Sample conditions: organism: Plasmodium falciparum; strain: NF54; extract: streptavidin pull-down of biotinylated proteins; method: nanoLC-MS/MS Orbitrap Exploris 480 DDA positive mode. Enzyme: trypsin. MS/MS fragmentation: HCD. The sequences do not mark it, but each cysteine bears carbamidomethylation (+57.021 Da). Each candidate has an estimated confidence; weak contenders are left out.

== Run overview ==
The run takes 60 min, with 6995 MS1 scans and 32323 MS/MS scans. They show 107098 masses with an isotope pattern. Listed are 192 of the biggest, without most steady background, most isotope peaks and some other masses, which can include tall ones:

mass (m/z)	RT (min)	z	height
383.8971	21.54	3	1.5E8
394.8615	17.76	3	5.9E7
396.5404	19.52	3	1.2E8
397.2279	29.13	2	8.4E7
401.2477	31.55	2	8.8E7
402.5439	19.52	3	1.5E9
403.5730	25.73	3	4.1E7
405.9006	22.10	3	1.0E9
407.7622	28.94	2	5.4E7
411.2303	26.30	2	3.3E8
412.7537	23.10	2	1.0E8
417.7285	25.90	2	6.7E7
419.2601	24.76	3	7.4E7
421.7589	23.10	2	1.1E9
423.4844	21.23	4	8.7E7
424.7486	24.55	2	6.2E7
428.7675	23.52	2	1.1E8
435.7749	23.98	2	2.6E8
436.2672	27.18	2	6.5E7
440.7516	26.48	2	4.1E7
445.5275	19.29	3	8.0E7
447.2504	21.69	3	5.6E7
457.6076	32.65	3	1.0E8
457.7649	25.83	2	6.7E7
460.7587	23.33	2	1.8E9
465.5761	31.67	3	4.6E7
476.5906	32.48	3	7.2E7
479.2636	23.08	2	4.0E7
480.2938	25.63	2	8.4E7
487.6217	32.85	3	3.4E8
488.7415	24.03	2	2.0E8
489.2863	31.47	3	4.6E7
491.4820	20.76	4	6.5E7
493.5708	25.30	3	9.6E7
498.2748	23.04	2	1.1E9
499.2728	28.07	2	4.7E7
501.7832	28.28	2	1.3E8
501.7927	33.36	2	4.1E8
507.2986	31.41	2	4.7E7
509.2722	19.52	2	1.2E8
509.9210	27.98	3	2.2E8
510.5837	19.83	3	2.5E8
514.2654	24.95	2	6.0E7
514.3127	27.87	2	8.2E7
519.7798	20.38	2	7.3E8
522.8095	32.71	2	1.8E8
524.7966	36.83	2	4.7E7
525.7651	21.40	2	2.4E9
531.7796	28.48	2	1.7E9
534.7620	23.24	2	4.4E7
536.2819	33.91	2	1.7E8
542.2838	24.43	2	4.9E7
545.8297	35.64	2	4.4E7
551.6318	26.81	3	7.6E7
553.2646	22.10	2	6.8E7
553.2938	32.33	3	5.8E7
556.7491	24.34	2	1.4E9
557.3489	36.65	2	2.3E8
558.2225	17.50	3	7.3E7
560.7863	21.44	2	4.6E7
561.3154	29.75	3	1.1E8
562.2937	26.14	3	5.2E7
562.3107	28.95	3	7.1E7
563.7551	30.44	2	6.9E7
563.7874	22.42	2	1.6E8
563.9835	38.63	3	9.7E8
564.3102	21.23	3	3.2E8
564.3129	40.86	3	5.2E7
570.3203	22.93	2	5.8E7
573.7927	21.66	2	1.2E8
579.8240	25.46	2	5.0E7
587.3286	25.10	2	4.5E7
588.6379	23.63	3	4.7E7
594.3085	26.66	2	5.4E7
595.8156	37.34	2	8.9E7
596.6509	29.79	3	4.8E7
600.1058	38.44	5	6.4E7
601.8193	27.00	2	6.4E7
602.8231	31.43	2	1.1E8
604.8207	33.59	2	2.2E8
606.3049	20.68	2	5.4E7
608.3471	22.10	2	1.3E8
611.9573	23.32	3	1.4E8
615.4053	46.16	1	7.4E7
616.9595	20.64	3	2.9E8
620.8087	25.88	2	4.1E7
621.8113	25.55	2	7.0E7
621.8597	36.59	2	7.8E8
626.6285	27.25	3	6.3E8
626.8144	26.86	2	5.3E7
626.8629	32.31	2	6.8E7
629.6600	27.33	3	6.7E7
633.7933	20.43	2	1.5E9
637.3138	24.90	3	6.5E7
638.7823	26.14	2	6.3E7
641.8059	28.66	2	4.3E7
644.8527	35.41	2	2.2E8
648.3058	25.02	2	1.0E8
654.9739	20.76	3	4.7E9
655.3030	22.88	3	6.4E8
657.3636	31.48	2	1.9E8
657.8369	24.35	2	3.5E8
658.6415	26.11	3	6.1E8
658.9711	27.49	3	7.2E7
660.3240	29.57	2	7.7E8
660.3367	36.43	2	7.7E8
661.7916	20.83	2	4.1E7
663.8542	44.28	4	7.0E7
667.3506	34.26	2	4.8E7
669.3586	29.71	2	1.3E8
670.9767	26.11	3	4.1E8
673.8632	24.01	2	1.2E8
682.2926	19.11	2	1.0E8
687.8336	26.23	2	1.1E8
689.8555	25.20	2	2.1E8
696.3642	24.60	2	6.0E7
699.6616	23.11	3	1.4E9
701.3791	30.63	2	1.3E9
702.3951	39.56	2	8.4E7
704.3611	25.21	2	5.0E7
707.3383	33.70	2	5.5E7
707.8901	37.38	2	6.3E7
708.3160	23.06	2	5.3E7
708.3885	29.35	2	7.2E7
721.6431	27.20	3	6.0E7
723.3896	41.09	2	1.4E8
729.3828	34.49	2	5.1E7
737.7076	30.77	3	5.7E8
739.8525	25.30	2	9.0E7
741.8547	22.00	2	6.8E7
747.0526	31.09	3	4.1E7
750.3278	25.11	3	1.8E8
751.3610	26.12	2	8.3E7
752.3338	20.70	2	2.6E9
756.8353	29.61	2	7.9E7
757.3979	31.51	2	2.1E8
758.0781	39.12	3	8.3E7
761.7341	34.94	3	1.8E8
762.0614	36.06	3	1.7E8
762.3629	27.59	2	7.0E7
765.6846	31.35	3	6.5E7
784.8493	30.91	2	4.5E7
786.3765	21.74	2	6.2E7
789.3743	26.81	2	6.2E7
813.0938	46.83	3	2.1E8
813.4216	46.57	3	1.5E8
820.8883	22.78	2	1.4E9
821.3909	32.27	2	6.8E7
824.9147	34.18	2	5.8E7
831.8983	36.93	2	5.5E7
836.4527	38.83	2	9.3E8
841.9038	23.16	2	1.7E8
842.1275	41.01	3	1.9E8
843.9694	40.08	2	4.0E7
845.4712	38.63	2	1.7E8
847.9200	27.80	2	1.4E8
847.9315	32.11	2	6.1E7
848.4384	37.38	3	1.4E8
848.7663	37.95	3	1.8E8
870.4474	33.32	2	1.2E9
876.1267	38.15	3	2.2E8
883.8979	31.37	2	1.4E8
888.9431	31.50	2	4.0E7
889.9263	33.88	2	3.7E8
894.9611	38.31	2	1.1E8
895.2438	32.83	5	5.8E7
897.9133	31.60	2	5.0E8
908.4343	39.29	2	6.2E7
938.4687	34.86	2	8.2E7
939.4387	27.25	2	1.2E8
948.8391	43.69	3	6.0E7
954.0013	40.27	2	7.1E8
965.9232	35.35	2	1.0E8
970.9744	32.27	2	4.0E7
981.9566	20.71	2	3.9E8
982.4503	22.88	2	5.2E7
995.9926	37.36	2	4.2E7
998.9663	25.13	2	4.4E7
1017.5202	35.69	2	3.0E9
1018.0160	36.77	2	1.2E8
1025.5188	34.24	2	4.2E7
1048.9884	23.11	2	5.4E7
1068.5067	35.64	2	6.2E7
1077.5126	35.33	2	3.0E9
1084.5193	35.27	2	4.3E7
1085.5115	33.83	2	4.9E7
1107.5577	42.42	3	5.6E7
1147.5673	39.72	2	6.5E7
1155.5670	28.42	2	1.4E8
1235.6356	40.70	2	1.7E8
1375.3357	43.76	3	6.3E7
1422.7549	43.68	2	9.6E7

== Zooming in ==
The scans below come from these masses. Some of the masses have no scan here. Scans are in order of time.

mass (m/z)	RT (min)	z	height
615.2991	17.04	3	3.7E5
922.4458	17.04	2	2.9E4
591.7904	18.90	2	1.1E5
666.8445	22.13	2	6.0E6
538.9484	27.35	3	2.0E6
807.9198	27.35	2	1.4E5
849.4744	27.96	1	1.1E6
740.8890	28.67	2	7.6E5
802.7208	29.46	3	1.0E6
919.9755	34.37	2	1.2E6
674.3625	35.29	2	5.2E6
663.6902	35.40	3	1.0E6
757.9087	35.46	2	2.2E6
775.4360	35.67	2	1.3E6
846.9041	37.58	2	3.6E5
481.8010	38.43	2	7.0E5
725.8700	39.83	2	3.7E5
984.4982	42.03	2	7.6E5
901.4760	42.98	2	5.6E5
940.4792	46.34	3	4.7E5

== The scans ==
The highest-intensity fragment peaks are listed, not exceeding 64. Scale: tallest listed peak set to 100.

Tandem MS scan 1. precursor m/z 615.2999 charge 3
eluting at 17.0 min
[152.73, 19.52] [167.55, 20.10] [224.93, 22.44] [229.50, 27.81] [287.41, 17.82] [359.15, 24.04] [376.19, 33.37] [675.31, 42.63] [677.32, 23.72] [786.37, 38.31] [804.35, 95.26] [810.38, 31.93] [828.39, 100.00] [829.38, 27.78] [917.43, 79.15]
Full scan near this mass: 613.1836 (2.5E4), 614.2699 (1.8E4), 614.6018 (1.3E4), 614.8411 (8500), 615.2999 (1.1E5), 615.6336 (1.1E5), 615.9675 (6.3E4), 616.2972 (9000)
Possible sequences:
1. ENIKDNNVIENNANDK | 0.90
Annotation: y3 (376.19), y6 (675.31), y7 (804.35), b7-H2O (810.38), b7 (828.39), y8 (917.43)

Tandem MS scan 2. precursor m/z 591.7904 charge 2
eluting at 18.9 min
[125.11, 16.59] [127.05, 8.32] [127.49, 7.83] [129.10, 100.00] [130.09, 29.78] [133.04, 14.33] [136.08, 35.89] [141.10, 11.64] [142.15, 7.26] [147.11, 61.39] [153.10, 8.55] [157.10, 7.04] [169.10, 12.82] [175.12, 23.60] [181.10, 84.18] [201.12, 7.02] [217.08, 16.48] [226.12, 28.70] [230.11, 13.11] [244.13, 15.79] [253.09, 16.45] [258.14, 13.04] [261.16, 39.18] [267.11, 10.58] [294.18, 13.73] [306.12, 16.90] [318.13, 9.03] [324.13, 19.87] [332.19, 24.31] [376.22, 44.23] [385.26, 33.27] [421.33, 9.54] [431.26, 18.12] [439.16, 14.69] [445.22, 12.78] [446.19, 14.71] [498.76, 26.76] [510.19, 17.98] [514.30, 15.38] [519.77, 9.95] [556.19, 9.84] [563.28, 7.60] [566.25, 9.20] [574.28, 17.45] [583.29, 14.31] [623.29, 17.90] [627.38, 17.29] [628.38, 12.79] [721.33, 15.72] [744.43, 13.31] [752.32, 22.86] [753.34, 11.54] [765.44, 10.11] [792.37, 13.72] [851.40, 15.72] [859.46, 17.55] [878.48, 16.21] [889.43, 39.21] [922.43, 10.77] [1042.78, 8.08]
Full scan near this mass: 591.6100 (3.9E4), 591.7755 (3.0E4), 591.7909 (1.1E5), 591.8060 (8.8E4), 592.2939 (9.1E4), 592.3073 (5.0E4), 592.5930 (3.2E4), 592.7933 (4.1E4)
Possible sequences:
1. GEHDALEVANK | 0.99
Annotation: y1-H2O (129.10), y1-NH3 (130.09), y1 (147.11), y2-NH3 (244.13), y2 (261.16), b3-H2O (306.12), b3 (324.13), y3 (332.19), y4 (431.26), b4 (439.16), y9++ (498.76), b5 (510.19), y10++ (563.28), prec-NH3++ (583.29), b6 (623.29), y7 (744.43), b7 (752.32), b8 (851.40), y8 (859.46), b9 (922.43)

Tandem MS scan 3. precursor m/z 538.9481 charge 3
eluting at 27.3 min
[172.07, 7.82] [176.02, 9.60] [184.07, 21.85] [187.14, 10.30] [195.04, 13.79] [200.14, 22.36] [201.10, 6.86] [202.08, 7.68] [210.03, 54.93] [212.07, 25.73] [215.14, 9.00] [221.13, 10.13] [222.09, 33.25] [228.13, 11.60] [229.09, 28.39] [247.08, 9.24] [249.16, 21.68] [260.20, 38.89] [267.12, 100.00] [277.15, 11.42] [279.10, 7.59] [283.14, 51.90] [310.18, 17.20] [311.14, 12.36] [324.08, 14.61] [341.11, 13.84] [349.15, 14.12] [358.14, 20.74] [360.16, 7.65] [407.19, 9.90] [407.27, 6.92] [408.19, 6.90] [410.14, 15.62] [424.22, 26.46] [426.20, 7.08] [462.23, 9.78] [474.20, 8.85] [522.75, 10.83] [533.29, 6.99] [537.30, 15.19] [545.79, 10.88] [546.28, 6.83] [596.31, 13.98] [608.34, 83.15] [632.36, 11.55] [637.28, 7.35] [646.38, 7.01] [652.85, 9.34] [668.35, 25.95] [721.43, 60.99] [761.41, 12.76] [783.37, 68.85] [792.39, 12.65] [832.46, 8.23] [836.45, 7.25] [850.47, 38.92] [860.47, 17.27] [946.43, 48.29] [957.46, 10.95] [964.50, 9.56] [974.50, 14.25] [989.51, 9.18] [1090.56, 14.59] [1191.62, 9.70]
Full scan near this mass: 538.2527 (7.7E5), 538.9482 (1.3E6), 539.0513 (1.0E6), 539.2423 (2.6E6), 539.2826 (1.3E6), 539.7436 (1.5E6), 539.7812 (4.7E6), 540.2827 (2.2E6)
Possible sequences:
1. FYLTTEVDKEEIK | 0.99
Annotation: y2 (260.20), a2 (283.14), b2 (311.14), b3 (424.22), y9++ (545.79), y10++ (596.31), y5 (646.38), y11++ (652.85), y6 (761.41), y7 (860.47), y8 (989.51), y9 (1090.56), y10 (1191.62)
Probably mixed in: MYDMLNYK (2+, m/z 539.24): y2 (310.18), b3 (410.14), y4 (537.30), y5 (668.35), y6 (783.37), y7 (946.43)

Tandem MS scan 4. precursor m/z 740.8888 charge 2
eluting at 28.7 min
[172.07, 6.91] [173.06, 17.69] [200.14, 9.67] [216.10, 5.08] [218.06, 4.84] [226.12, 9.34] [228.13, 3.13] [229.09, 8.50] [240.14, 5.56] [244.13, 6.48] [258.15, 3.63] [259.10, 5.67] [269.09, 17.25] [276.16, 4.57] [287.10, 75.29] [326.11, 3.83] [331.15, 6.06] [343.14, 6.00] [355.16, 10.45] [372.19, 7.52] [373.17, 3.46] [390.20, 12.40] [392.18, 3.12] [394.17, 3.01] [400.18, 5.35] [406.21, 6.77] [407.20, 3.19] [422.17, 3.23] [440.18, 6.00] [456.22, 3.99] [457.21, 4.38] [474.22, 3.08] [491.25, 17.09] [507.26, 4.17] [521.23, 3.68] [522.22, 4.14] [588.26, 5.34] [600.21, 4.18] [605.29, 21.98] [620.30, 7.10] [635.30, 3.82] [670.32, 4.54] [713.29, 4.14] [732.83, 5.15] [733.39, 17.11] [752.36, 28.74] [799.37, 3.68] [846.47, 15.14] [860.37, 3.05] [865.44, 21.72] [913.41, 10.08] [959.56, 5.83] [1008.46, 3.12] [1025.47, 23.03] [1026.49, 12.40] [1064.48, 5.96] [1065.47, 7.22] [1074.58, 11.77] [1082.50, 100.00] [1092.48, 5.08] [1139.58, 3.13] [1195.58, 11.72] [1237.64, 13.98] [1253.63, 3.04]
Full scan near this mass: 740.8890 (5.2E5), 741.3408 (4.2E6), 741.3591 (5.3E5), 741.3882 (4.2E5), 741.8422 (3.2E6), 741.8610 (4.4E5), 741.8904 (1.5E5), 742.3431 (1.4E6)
Possible sequences:
1. DKYDLIIVDSSGR | 0.99
Annotation: b2-H2O (226.12), b2 (244.13), y4 (406.21), b3 (407.20), y5 (521.23), b4 (522.22), y6 (620.30), b5 (635.30), y7 (733.39), y8 (846.47), y9 (959.56), y10 (1074.58), y11 (1237.64)
Probably mixed in: DGNIGCLFNTNEK (2+, m/z 741.34): b2 (173.06), y2 (276.16), b3 (287.10), y3 (390.20), b4 (400.18), b5 (457.21), y4 (491.25), y5 (605.29), y6 (752.36), y7 (865.44), y8 (1025.47), y9 (1082.50), b10 (1092.48), y10 (1195.58)

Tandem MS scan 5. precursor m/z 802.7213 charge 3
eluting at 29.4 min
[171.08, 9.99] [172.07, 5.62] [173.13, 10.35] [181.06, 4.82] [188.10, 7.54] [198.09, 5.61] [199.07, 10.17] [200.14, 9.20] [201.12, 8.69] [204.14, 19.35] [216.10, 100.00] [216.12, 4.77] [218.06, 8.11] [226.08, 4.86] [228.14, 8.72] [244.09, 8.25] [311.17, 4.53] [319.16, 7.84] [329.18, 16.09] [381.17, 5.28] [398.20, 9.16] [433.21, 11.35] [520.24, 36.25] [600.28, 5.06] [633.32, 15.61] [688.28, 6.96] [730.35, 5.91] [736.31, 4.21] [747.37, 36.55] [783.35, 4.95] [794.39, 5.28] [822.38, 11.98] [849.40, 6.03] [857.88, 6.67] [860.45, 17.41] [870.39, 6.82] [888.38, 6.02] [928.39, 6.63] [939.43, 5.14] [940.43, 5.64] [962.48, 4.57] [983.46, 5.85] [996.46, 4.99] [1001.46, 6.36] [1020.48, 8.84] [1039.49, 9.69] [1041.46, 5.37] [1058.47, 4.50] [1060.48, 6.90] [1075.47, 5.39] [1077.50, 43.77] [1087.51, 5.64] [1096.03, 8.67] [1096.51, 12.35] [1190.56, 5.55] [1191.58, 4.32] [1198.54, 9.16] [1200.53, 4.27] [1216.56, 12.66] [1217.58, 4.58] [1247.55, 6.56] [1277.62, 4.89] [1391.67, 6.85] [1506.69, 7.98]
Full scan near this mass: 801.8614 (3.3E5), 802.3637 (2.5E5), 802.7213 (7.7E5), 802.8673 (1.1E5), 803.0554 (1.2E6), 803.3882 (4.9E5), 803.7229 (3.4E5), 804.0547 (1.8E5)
Possible sequences:
1. TNLSIYAHDNSIGCINLSNDGK | 0.99
Annotation: internal LS-CO (173.13), a2 (188.10), b2-H2O (198.09), b2-NH3 (199.07), internal NL-CO (200.14), internal LS (201.12), y2 (204.14), b2 (216.10), internal GC (218.06), internal NL (228.14), b3-H2O (311.17), y3 (319.16), b3 (329.18), b4-H2O (398.20), y4 (433.21), y5 (520.24), b11-NH3++ (600.28), y6 (633.32), y7-NH3 (730.35), y7 (747.37), y15++ (822.38), y8 (860.45), y17++ (939.43), y9 (1020.48), y19++ (1039.49), y10-NH3 (1060.48), y10 (1077.50), y20-NH3++ (1087.51), y20++ (1096.03), b11-H2O (1198.54), b11 (1216.56), y12 (1277.62), y13 (1391.67), y14 (1506.69)

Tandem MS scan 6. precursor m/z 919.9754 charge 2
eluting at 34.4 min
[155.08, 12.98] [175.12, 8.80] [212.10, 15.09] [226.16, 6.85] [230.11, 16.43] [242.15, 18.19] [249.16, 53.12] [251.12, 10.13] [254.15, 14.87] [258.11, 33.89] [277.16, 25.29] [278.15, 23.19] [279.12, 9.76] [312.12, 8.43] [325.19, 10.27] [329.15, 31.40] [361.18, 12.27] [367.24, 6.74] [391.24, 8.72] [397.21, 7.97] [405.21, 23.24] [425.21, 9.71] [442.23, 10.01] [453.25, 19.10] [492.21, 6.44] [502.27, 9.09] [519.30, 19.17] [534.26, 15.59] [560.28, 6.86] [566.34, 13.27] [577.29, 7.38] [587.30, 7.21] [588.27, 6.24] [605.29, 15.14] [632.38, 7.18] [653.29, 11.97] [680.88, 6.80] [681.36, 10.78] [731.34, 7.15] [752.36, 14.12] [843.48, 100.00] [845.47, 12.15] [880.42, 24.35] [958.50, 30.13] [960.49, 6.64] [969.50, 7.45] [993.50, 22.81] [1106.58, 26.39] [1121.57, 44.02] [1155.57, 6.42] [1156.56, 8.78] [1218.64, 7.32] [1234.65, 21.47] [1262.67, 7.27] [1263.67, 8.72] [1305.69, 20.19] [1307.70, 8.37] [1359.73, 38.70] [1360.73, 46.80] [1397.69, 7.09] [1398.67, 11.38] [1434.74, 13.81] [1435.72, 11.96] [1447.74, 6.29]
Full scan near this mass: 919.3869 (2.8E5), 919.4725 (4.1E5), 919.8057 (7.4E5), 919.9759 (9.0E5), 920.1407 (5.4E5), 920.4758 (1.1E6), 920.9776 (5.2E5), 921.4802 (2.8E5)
Possible sequences:
1. YIQEALYDPNIQIMK | 0.99
Annotation: internal PN (212.10), internal QE-CO (230.11), internal IQ (242.15), a2 (249.16), internal QE (258.11), b2 (277.16), y2 (278.15), internal PNI (325.19), internal QEA (329.15), y3 (391.24), b3 (405.21), internal IQEA (442.23), internal PNIQ (453.25), y4-NH3 (502.27), y4 (519.30), b4 (534.26), b5-NH3 (588.27), b5 (605.29), y5 (632.38), y7 (843.48), y8 (958.50), y9 (1121.57), y10 (1234.65), y11 (1305.69), y12 (1434.74)
Probably mixed in: KSQIFTTYADNQPGVLIQVYEGER (3+, m/z 919.47): y1 (175.12), y3 (361.18), y5 (653.29), y6 (752.36), y7 (880.42), b8 (969.50), y8 (993.50), b10 (1155.57), y11 (1262.67), y12 (1359.73)

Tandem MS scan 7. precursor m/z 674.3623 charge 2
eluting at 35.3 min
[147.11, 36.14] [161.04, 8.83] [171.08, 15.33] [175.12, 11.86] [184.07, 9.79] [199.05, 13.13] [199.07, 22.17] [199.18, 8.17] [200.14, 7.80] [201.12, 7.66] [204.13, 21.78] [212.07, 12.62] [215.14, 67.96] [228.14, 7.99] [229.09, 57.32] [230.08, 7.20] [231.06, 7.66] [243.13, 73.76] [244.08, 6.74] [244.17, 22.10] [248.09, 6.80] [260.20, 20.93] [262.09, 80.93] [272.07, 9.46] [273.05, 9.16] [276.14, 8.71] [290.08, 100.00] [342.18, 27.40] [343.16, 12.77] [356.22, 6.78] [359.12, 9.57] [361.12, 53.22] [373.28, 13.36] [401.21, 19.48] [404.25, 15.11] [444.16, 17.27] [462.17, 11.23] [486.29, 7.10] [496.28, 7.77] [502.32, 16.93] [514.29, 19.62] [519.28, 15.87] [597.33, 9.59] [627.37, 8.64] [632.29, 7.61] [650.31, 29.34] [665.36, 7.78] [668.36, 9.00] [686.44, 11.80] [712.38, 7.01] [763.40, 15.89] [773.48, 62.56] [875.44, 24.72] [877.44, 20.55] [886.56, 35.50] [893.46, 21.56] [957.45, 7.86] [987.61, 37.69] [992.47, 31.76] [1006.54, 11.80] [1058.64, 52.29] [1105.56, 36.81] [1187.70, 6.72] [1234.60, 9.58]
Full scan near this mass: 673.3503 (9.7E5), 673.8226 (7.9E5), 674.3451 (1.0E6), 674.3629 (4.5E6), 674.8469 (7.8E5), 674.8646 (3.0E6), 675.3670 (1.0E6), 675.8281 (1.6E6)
Possible sequences:
1. CEATLSALEIIK | 0.99
Annotation: y1 (147.11), internal LS (201.12), internal TL (215.14), y2 (260.20), a2 (262.09), b2-H2O (272.07), b2 (290.08), b3 (361.12), y3 (373.28), internal SALE (401.21), b4-H2O (444.16), b4 (462.17), y4 (502.32), prec-H2O++ (665.36), y6 (686.44), y7 (773.48), y8 (886.56), b9-H2O (957.45), y9 (987.61), y10 (1058.64), y11 (1187.70)
Probably mixed in: IEIDNLMDSIGK (2+, m/z 674.34): y2 (204.13), b2 (243.13), b3 (356.22), y4 (404.25), y5 (519.28), y7 (763.40), y8 (877.44), y9 (992.47), y10 (1105.56), y11 (1234.60)

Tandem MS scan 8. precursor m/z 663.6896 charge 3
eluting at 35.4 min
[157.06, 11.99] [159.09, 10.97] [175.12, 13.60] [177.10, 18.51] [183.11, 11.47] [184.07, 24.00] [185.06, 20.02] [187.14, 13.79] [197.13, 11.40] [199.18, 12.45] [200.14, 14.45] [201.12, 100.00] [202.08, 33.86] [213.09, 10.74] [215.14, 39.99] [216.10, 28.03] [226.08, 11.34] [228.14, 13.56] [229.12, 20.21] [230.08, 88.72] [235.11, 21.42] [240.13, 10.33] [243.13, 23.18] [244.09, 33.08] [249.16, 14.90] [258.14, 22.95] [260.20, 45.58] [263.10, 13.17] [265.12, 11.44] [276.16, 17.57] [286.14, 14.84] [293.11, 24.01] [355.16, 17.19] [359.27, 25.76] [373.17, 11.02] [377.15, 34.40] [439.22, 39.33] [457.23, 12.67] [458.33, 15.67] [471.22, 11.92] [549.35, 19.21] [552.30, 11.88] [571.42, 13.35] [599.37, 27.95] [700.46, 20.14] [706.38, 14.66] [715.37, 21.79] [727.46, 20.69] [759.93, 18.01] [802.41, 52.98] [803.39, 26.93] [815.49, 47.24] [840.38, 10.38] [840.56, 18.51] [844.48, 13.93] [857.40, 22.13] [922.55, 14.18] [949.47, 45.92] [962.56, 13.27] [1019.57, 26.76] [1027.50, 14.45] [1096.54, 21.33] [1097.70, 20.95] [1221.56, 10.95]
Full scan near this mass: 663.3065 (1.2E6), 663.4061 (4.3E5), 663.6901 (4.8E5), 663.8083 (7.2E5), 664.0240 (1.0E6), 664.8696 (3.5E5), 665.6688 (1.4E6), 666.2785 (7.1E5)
Possible sequences:
1. NENIKEELGFDEIVVIK | 0.99
Annotation: a2 (216.10), b2-H2O (226.08), b2 (244.09), y2 (260.20), y3 (359.27), internal DEIV (457.23), y4 (458.33), b4 (471.22), y5 (571.42), y6 (700.46), y13++ (759.93), y7 (815.49), b7-NH3 (840.38), b7 (857.40), y8 (962.56), y9 (1019.57), b9 (1027.50)
Probably mixed in: NDFFSYLYEK (2+, m/z 663.31): b2 (230.08), y2 (276.16), b3 (377.15), y3 (439.22), y4 (552.30), y5 (715.37), y7 (949.47), y8 (1096.54)

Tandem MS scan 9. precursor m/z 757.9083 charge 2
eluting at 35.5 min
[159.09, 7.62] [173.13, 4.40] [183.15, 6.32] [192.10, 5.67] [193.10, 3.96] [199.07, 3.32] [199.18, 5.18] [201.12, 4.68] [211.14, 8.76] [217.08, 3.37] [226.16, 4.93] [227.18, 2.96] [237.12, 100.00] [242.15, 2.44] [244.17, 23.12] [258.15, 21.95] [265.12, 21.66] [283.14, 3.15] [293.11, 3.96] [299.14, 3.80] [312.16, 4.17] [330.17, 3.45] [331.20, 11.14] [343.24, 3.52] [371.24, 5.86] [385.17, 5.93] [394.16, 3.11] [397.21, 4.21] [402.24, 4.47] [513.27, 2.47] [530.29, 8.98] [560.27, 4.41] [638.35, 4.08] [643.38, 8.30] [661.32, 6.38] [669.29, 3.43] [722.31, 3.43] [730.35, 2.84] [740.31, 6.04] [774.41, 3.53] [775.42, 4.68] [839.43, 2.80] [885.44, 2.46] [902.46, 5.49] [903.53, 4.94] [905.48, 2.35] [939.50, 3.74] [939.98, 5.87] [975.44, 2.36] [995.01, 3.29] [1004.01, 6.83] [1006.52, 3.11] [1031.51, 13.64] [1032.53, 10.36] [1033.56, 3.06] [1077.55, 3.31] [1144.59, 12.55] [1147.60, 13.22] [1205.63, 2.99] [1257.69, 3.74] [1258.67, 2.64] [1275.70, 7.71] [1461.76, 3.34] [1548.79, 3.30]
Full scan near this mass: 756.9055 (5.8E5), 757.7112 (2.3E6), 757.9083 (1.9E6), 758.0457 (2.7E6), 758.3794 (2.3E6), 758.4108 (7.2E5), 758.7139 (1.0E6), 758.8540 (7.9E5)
Possible sequences:
1. SGLLLEQITYSYK | 0.99
Annotation: b3 (258.15), y3 (397.21), y4 (560.27), y5 (661.32), y6 (774.41), y7-NH3 (885.44), y7 (902.46), y8 (1031.51), y9 (1144.59), y10 (1257.69)
Probably mixed in: TYESLESWKDEFLIQASPK (3+, m/z 757.71): y2 (244.17), b2 (265.12), y3 (331.20), b3 (394.16), y4 (402.24), y5 (530.29), y8 (903.53), y10 (1147.60), y11 (1275.70)

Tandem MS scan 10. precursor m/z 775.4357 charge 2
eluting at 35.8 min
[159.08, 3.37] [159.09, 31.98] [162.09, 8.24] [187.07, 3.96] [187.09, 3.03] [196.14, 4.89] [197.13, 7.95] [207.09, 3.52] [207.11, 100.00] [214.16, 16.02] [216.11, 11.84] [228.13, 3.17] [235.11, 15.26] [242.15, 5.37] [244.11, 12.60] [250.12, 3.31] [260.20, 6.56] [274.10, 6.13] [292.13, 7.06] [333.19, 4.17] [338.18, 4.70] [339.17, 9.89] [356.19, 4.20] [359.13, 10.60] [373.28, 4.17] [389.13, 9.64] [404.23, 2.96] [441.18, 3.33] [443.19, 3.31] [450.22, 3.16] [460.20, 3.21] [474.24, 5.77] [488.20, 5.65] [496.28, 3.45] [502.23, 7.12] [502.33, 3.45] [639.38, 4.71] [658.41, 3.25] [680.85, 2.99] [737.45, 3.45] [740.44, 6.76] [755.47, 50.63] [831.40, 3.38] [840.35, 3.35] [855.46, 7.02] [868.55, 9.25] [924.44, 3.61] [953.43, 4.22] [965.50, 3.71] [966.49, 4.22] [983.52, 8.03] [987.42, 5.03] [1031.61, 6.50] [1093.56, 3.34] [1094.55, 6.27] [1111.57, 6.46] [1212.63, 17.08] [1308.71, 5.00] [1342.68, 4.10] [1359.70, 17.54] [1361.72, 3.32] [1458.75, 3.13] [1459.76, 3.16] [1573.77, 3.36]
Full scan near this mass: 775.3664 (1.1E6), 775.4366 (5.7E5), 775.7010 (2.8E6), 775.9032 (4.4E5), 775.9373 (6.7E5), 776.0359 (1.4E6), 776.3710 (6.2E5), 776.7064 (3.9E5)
Possible sequences:
1. QINYYLPPTLSIK | 0.98
Annotation: a2 (214.16), b2 (242.15), y2 (260.20), b3-H2O (338.18), b3-NH3 (339.17), b3 (356.19), internal NYY (441.18), internal PPTLS (496.28), b4-NH3 (502.23), y6 (658.41), y7-H2O (737.45), y7 (755.47), y8 (868.55), y9 (1031.61), y11 (1308.71)
Probably mixed in: SFGWDASDVFTQQDTHELLK (3+, m/z 775.37): b2 (235.11), b3 (292.13), y3 (373.28), y4 (502.33), y5 (639.38), y6 (740.44), y7 (855.46), y8 (983.52), y9 (1111.57), y10 (1212.63), y11 (1359.70)

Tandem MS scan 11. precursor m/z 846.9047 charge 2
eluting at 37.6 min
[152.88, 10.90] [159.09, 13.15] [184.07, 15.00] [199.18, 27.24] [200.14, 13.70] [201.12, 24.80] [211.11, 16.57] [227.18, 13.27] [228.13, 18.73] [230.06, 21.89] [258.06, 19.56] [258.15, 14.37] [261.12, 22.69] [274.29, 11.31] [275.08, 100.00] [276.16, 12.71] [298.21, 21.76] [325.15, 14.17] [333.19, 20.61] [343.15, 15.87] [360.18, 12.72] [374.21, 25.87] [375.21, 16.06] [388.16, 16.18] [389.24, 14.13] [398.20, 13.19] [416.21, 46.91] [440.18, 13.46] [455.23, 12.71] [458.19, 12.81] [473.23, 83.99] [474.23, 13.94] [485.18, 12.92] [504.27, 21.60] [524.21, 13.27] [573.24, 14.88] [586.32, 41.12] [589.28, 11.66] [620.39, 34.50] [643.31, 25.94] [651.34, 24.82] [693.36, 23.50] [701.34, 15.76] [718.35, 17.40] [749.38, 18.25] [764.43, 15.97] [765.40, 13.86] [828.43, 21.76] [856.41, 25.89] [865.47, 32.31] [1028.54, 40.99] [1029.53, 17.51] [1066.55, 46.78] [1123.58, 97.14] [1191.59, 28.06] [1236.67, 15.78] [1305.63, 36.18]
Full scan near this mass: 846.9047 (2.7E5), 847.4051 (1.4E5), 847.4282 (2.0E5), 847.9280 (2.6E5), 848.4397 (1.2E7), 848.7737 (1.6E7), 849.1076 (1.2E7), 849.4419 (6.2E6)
Possible sequences:
1. CNINYYTIFDIEK | 0.99
Annotation: b2-NH3 (258.06), y2-H2O (258.15), b2 (275.08), y2 (276.16), b3 (388.16), y3 (389.24), b4-NH3 (485.18), y4 (504.27), y5 (651.34), y11-NH3++ (701.34), y6 (764.43), y7 (865.47), y8 (1028.54), y9 (1191.59), y10 (1305.63)

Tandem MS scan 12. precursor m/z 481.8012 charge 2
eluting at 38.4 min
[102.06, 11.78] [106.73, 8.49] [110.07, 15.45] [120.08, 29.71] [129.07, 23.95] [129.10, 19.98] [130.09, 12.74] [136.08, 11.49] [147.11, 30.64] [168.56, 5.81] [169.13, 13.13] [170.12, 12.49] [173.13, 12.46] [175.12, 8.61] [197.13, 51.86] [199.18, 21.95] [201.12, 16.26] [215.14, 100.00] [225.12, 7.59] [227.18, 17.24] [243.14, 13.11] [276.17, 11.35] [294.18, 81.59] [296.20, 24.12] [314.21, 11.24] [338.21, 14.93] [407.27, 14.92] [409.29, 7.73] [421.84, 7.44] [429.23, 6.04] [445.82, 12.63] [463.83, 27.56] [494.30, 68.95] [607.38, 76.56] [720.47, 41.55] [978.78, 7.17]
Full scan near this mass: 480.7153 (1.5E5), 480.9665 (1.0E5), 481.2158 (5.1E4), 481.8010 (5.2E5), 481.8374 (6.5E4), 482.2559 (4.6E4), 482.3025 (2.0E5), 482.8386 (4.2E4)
Possible sequences:
1. EIILSIFK | 0.99
Annotation: a1 (102.06), imm(F) (120.08), y1-H2O (129.10), y1-NH3 (130.09), y1 (147.11), internal LS-CO (173.13), internal II-CO (199.18), internal LS (201.12), a2 (215.14), b2-H2O (225.12), internal II (227.18), b2 (243.14), y2-H2O (276.17), y2 (294.18), b3-H2O (338.21), y3 (407.27), y4 (494.30), y5 (607.38), y6 (720.47)

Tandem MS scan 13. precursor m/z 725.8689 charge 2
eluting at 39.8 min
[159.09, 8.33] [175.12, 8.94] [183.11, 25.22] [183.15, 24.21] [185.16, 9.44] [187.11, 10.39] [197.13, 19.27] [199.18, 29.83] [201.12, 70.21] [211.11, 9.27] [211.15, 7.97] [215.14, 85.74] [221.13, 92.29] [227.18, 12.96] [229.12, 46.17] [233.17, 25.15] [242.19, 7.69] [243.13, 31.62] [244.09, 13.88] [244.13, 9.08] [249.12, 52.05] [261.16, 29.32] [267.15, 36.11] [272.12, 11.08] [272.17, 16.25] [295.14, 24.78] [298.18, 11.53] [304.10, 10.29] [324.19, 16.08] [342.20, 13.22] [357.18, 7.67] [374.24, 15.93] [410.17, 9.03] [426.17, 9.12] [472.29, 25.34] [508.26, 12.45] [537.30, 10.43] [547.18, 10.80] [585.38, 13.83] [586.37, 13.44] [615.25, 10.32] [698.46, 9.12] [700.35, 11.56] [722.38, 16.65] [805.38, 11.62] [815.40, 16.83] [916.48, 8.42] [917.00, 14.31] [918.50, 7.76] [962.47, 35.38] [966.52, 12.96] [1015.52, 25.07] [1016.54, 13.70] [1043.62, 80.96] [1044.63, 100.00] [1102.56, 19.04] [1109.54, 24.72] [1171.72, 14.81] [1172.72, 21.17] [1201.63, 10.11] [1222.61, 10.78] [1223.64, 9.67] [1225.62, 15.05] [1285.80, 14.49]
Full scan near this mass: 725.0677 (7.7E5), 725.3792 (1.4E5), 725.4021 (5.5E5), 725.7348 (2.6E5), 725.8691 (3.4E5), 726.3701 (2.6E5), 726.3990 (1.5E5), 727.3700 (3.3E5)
Possible sequences:
1. EVLFFDYYLNK | 0.99
Annotation: a2 (201.12), b2-H2O (211.11), b2 (229.12), y2-NH3 (244.13), y2 (261.16), b3-H2O (324.19), b3 (342.20), y3 (374.24), internal FFD (410.17), internal FDY (426.17), y4 (537.30), y6 (815.40), y7 (962.47), y8 (1109.54), y9 (1222.61)

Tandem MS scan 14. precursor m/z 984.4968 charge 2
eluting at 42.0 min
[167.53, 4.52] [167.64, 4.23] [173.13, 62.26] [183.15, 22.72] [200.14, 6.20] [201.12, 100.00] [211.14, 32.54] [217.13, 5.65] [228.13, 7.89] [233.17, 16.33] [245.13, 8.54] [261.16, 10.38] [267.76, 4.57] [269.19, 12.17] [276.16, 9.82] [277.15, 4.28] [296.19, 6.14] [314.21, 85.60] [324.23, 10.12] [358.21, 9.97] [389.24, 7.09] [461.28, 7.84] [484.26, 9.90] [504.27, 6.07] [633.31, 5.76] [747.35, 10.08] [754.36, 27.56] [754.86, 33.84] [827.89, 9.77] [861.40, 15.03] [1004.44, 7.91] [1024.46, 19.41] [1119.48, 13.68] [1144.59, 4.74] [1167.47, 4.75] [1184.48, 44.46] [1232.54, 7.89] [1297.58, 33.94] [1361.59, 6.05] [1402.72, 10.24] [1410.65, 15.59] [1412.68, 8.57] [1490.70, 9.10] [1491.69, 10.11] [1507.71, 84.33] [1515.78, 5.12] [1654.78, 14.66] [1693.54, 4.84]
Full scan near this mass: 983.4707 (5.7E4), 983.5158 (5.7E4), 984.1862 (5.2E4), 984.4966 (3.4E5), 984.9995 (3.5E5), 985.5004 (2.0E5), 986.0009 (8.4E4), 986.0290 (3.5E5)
Possible sequences:
1. SIIFPLLCYNNEDIEK | 0.99
Annotation: a2 (173.13), internal PL-CO (183.15), b2 (201.12), internal PL (211.14), internal FP-CO (217.13), internal IF-CO (233.17), internal FP (245.13), internal IF (261.16), y2 (276.16), b3-H2O (296.19), b3 (314.21), internal IFP (358.21), y3 (389.24), b4 (461.28), internal PLLC (484.26), y4 (504.27), y5 (633.31), y6 (747.35), y12++ (754.36), y12++ isotope (754.86), y13++ (827.89), y7 (861.40), y8 (1024.46), y9-NH3 (1167.47), y9 (1184.48), y10 (1297.58), y11 (1410.65), y12-NH3 (1490.70), y12 (1507.71), y13 (1654.78)

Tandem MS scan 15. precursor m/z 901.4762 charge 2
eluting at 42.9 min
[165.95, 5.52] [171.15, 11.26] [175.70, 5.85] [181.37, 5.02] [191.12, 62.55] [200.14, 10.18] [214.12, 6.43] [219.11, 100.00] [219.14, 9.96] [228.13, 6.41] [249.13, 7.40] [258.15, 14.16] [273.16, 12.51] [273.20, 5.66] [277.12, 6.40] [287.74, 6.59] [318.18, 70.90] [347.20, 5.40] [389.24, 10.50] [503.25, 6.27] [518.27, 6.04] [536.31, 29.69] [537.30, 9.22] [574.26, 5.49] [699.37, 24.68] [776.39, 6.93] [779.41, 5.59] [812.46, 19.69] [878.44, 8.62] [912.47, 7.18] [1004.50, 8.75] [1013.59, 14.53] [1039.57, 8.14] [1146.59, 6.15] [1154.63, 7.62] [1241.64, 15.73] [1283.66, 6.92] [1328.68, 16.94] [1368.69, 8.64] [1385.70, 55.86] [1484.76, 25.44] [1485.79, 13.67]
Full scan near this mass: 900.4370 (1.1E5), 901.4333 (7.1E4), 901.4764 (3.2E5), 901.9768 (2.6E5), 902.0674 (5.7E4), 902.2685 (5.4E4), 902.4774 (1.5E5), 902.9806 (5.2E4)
Possible sequences:
1. AFVVGSSDNLLYFIEK | 0.99
Annotation: a2 (191.12), internal NL-CO (200.14), b2 (219.11), internal NL (228.13), y2-H2O (258.15), b3 (318.18), y3 (389.24), y4 (536.31), internal LLYF (537.30), y5 (699.37), y6 (812.46), y8 (1039.57), y10 (1241.64), y11 (1328.68), y12-NH3 (1368.69), y12 (1385.70), y13 (1484.76)

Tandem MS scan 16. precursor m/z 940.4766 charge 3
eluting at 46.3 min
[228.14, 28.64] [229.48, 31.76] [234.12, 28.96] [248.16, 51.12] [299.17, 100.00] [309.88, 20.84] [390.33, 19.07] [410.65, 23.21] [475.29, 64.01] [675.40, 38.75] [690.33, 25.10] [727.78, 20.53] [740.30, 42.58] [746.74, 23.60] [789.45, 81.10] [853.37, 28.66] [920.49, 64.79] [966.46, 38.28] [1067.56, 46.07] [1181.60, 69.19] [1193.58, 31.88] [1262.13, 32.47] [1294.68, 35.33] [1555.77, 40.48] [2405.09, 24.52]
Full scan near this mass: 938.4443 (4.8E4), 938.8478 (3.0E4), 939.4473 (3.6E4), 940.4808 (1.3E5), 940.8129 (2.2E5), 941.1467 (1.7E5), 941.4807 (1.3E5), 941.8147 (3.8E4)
Possible sequences:
1. NAIETQDEHIINFLNFMNSINLTK | 0.90
Annotation: internal IN (228.14), y2 (248.16), b3 (299.17), y4 (475.29), y6 (675.40), y7 (789.45), y8 (920.49), y9 (1067.56), y10 (1181.60), y11 (1294.68)

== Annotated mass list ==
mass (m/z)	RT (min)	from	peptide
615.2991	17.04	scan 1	ENIKDNNVIENNANDK
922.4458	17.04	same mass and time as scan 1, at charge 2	ENIKDNNVIENNANDK
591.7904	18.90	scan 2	GEHDALEVANK
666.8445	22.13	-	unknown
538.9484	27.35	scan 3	FYLTTEVDKEEIK
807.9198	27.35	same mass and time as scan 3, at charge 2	FYLTTEVDKEEIK
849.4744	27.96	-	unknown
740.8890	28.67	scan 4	DKYDLIIVDSSGR
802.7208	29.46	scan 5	TNLSIYAHDNSIGCINLSNDGK
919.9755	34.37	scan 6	YIQEALYDPNIQIMK
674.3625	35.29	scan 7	CEATLSALEIIK
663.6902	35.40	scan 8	NENIKEELGFDEIVVIK
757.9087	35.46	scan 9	SGLLLEQITYSYK
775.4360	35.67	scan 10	QINYYLPPTLSIK
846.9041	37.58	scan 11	CNINYYTIFDIEK
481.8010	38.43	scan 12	EIILSIFK
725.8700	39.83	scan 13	EVLFFDYYLNK
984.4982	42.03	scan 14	SIIFPLLCYNNEDIEK
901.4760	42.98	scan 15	AFVVGSSDNLLYFIEK
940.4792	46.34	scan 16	NAIETQDEHIINFLNFMNSINLTK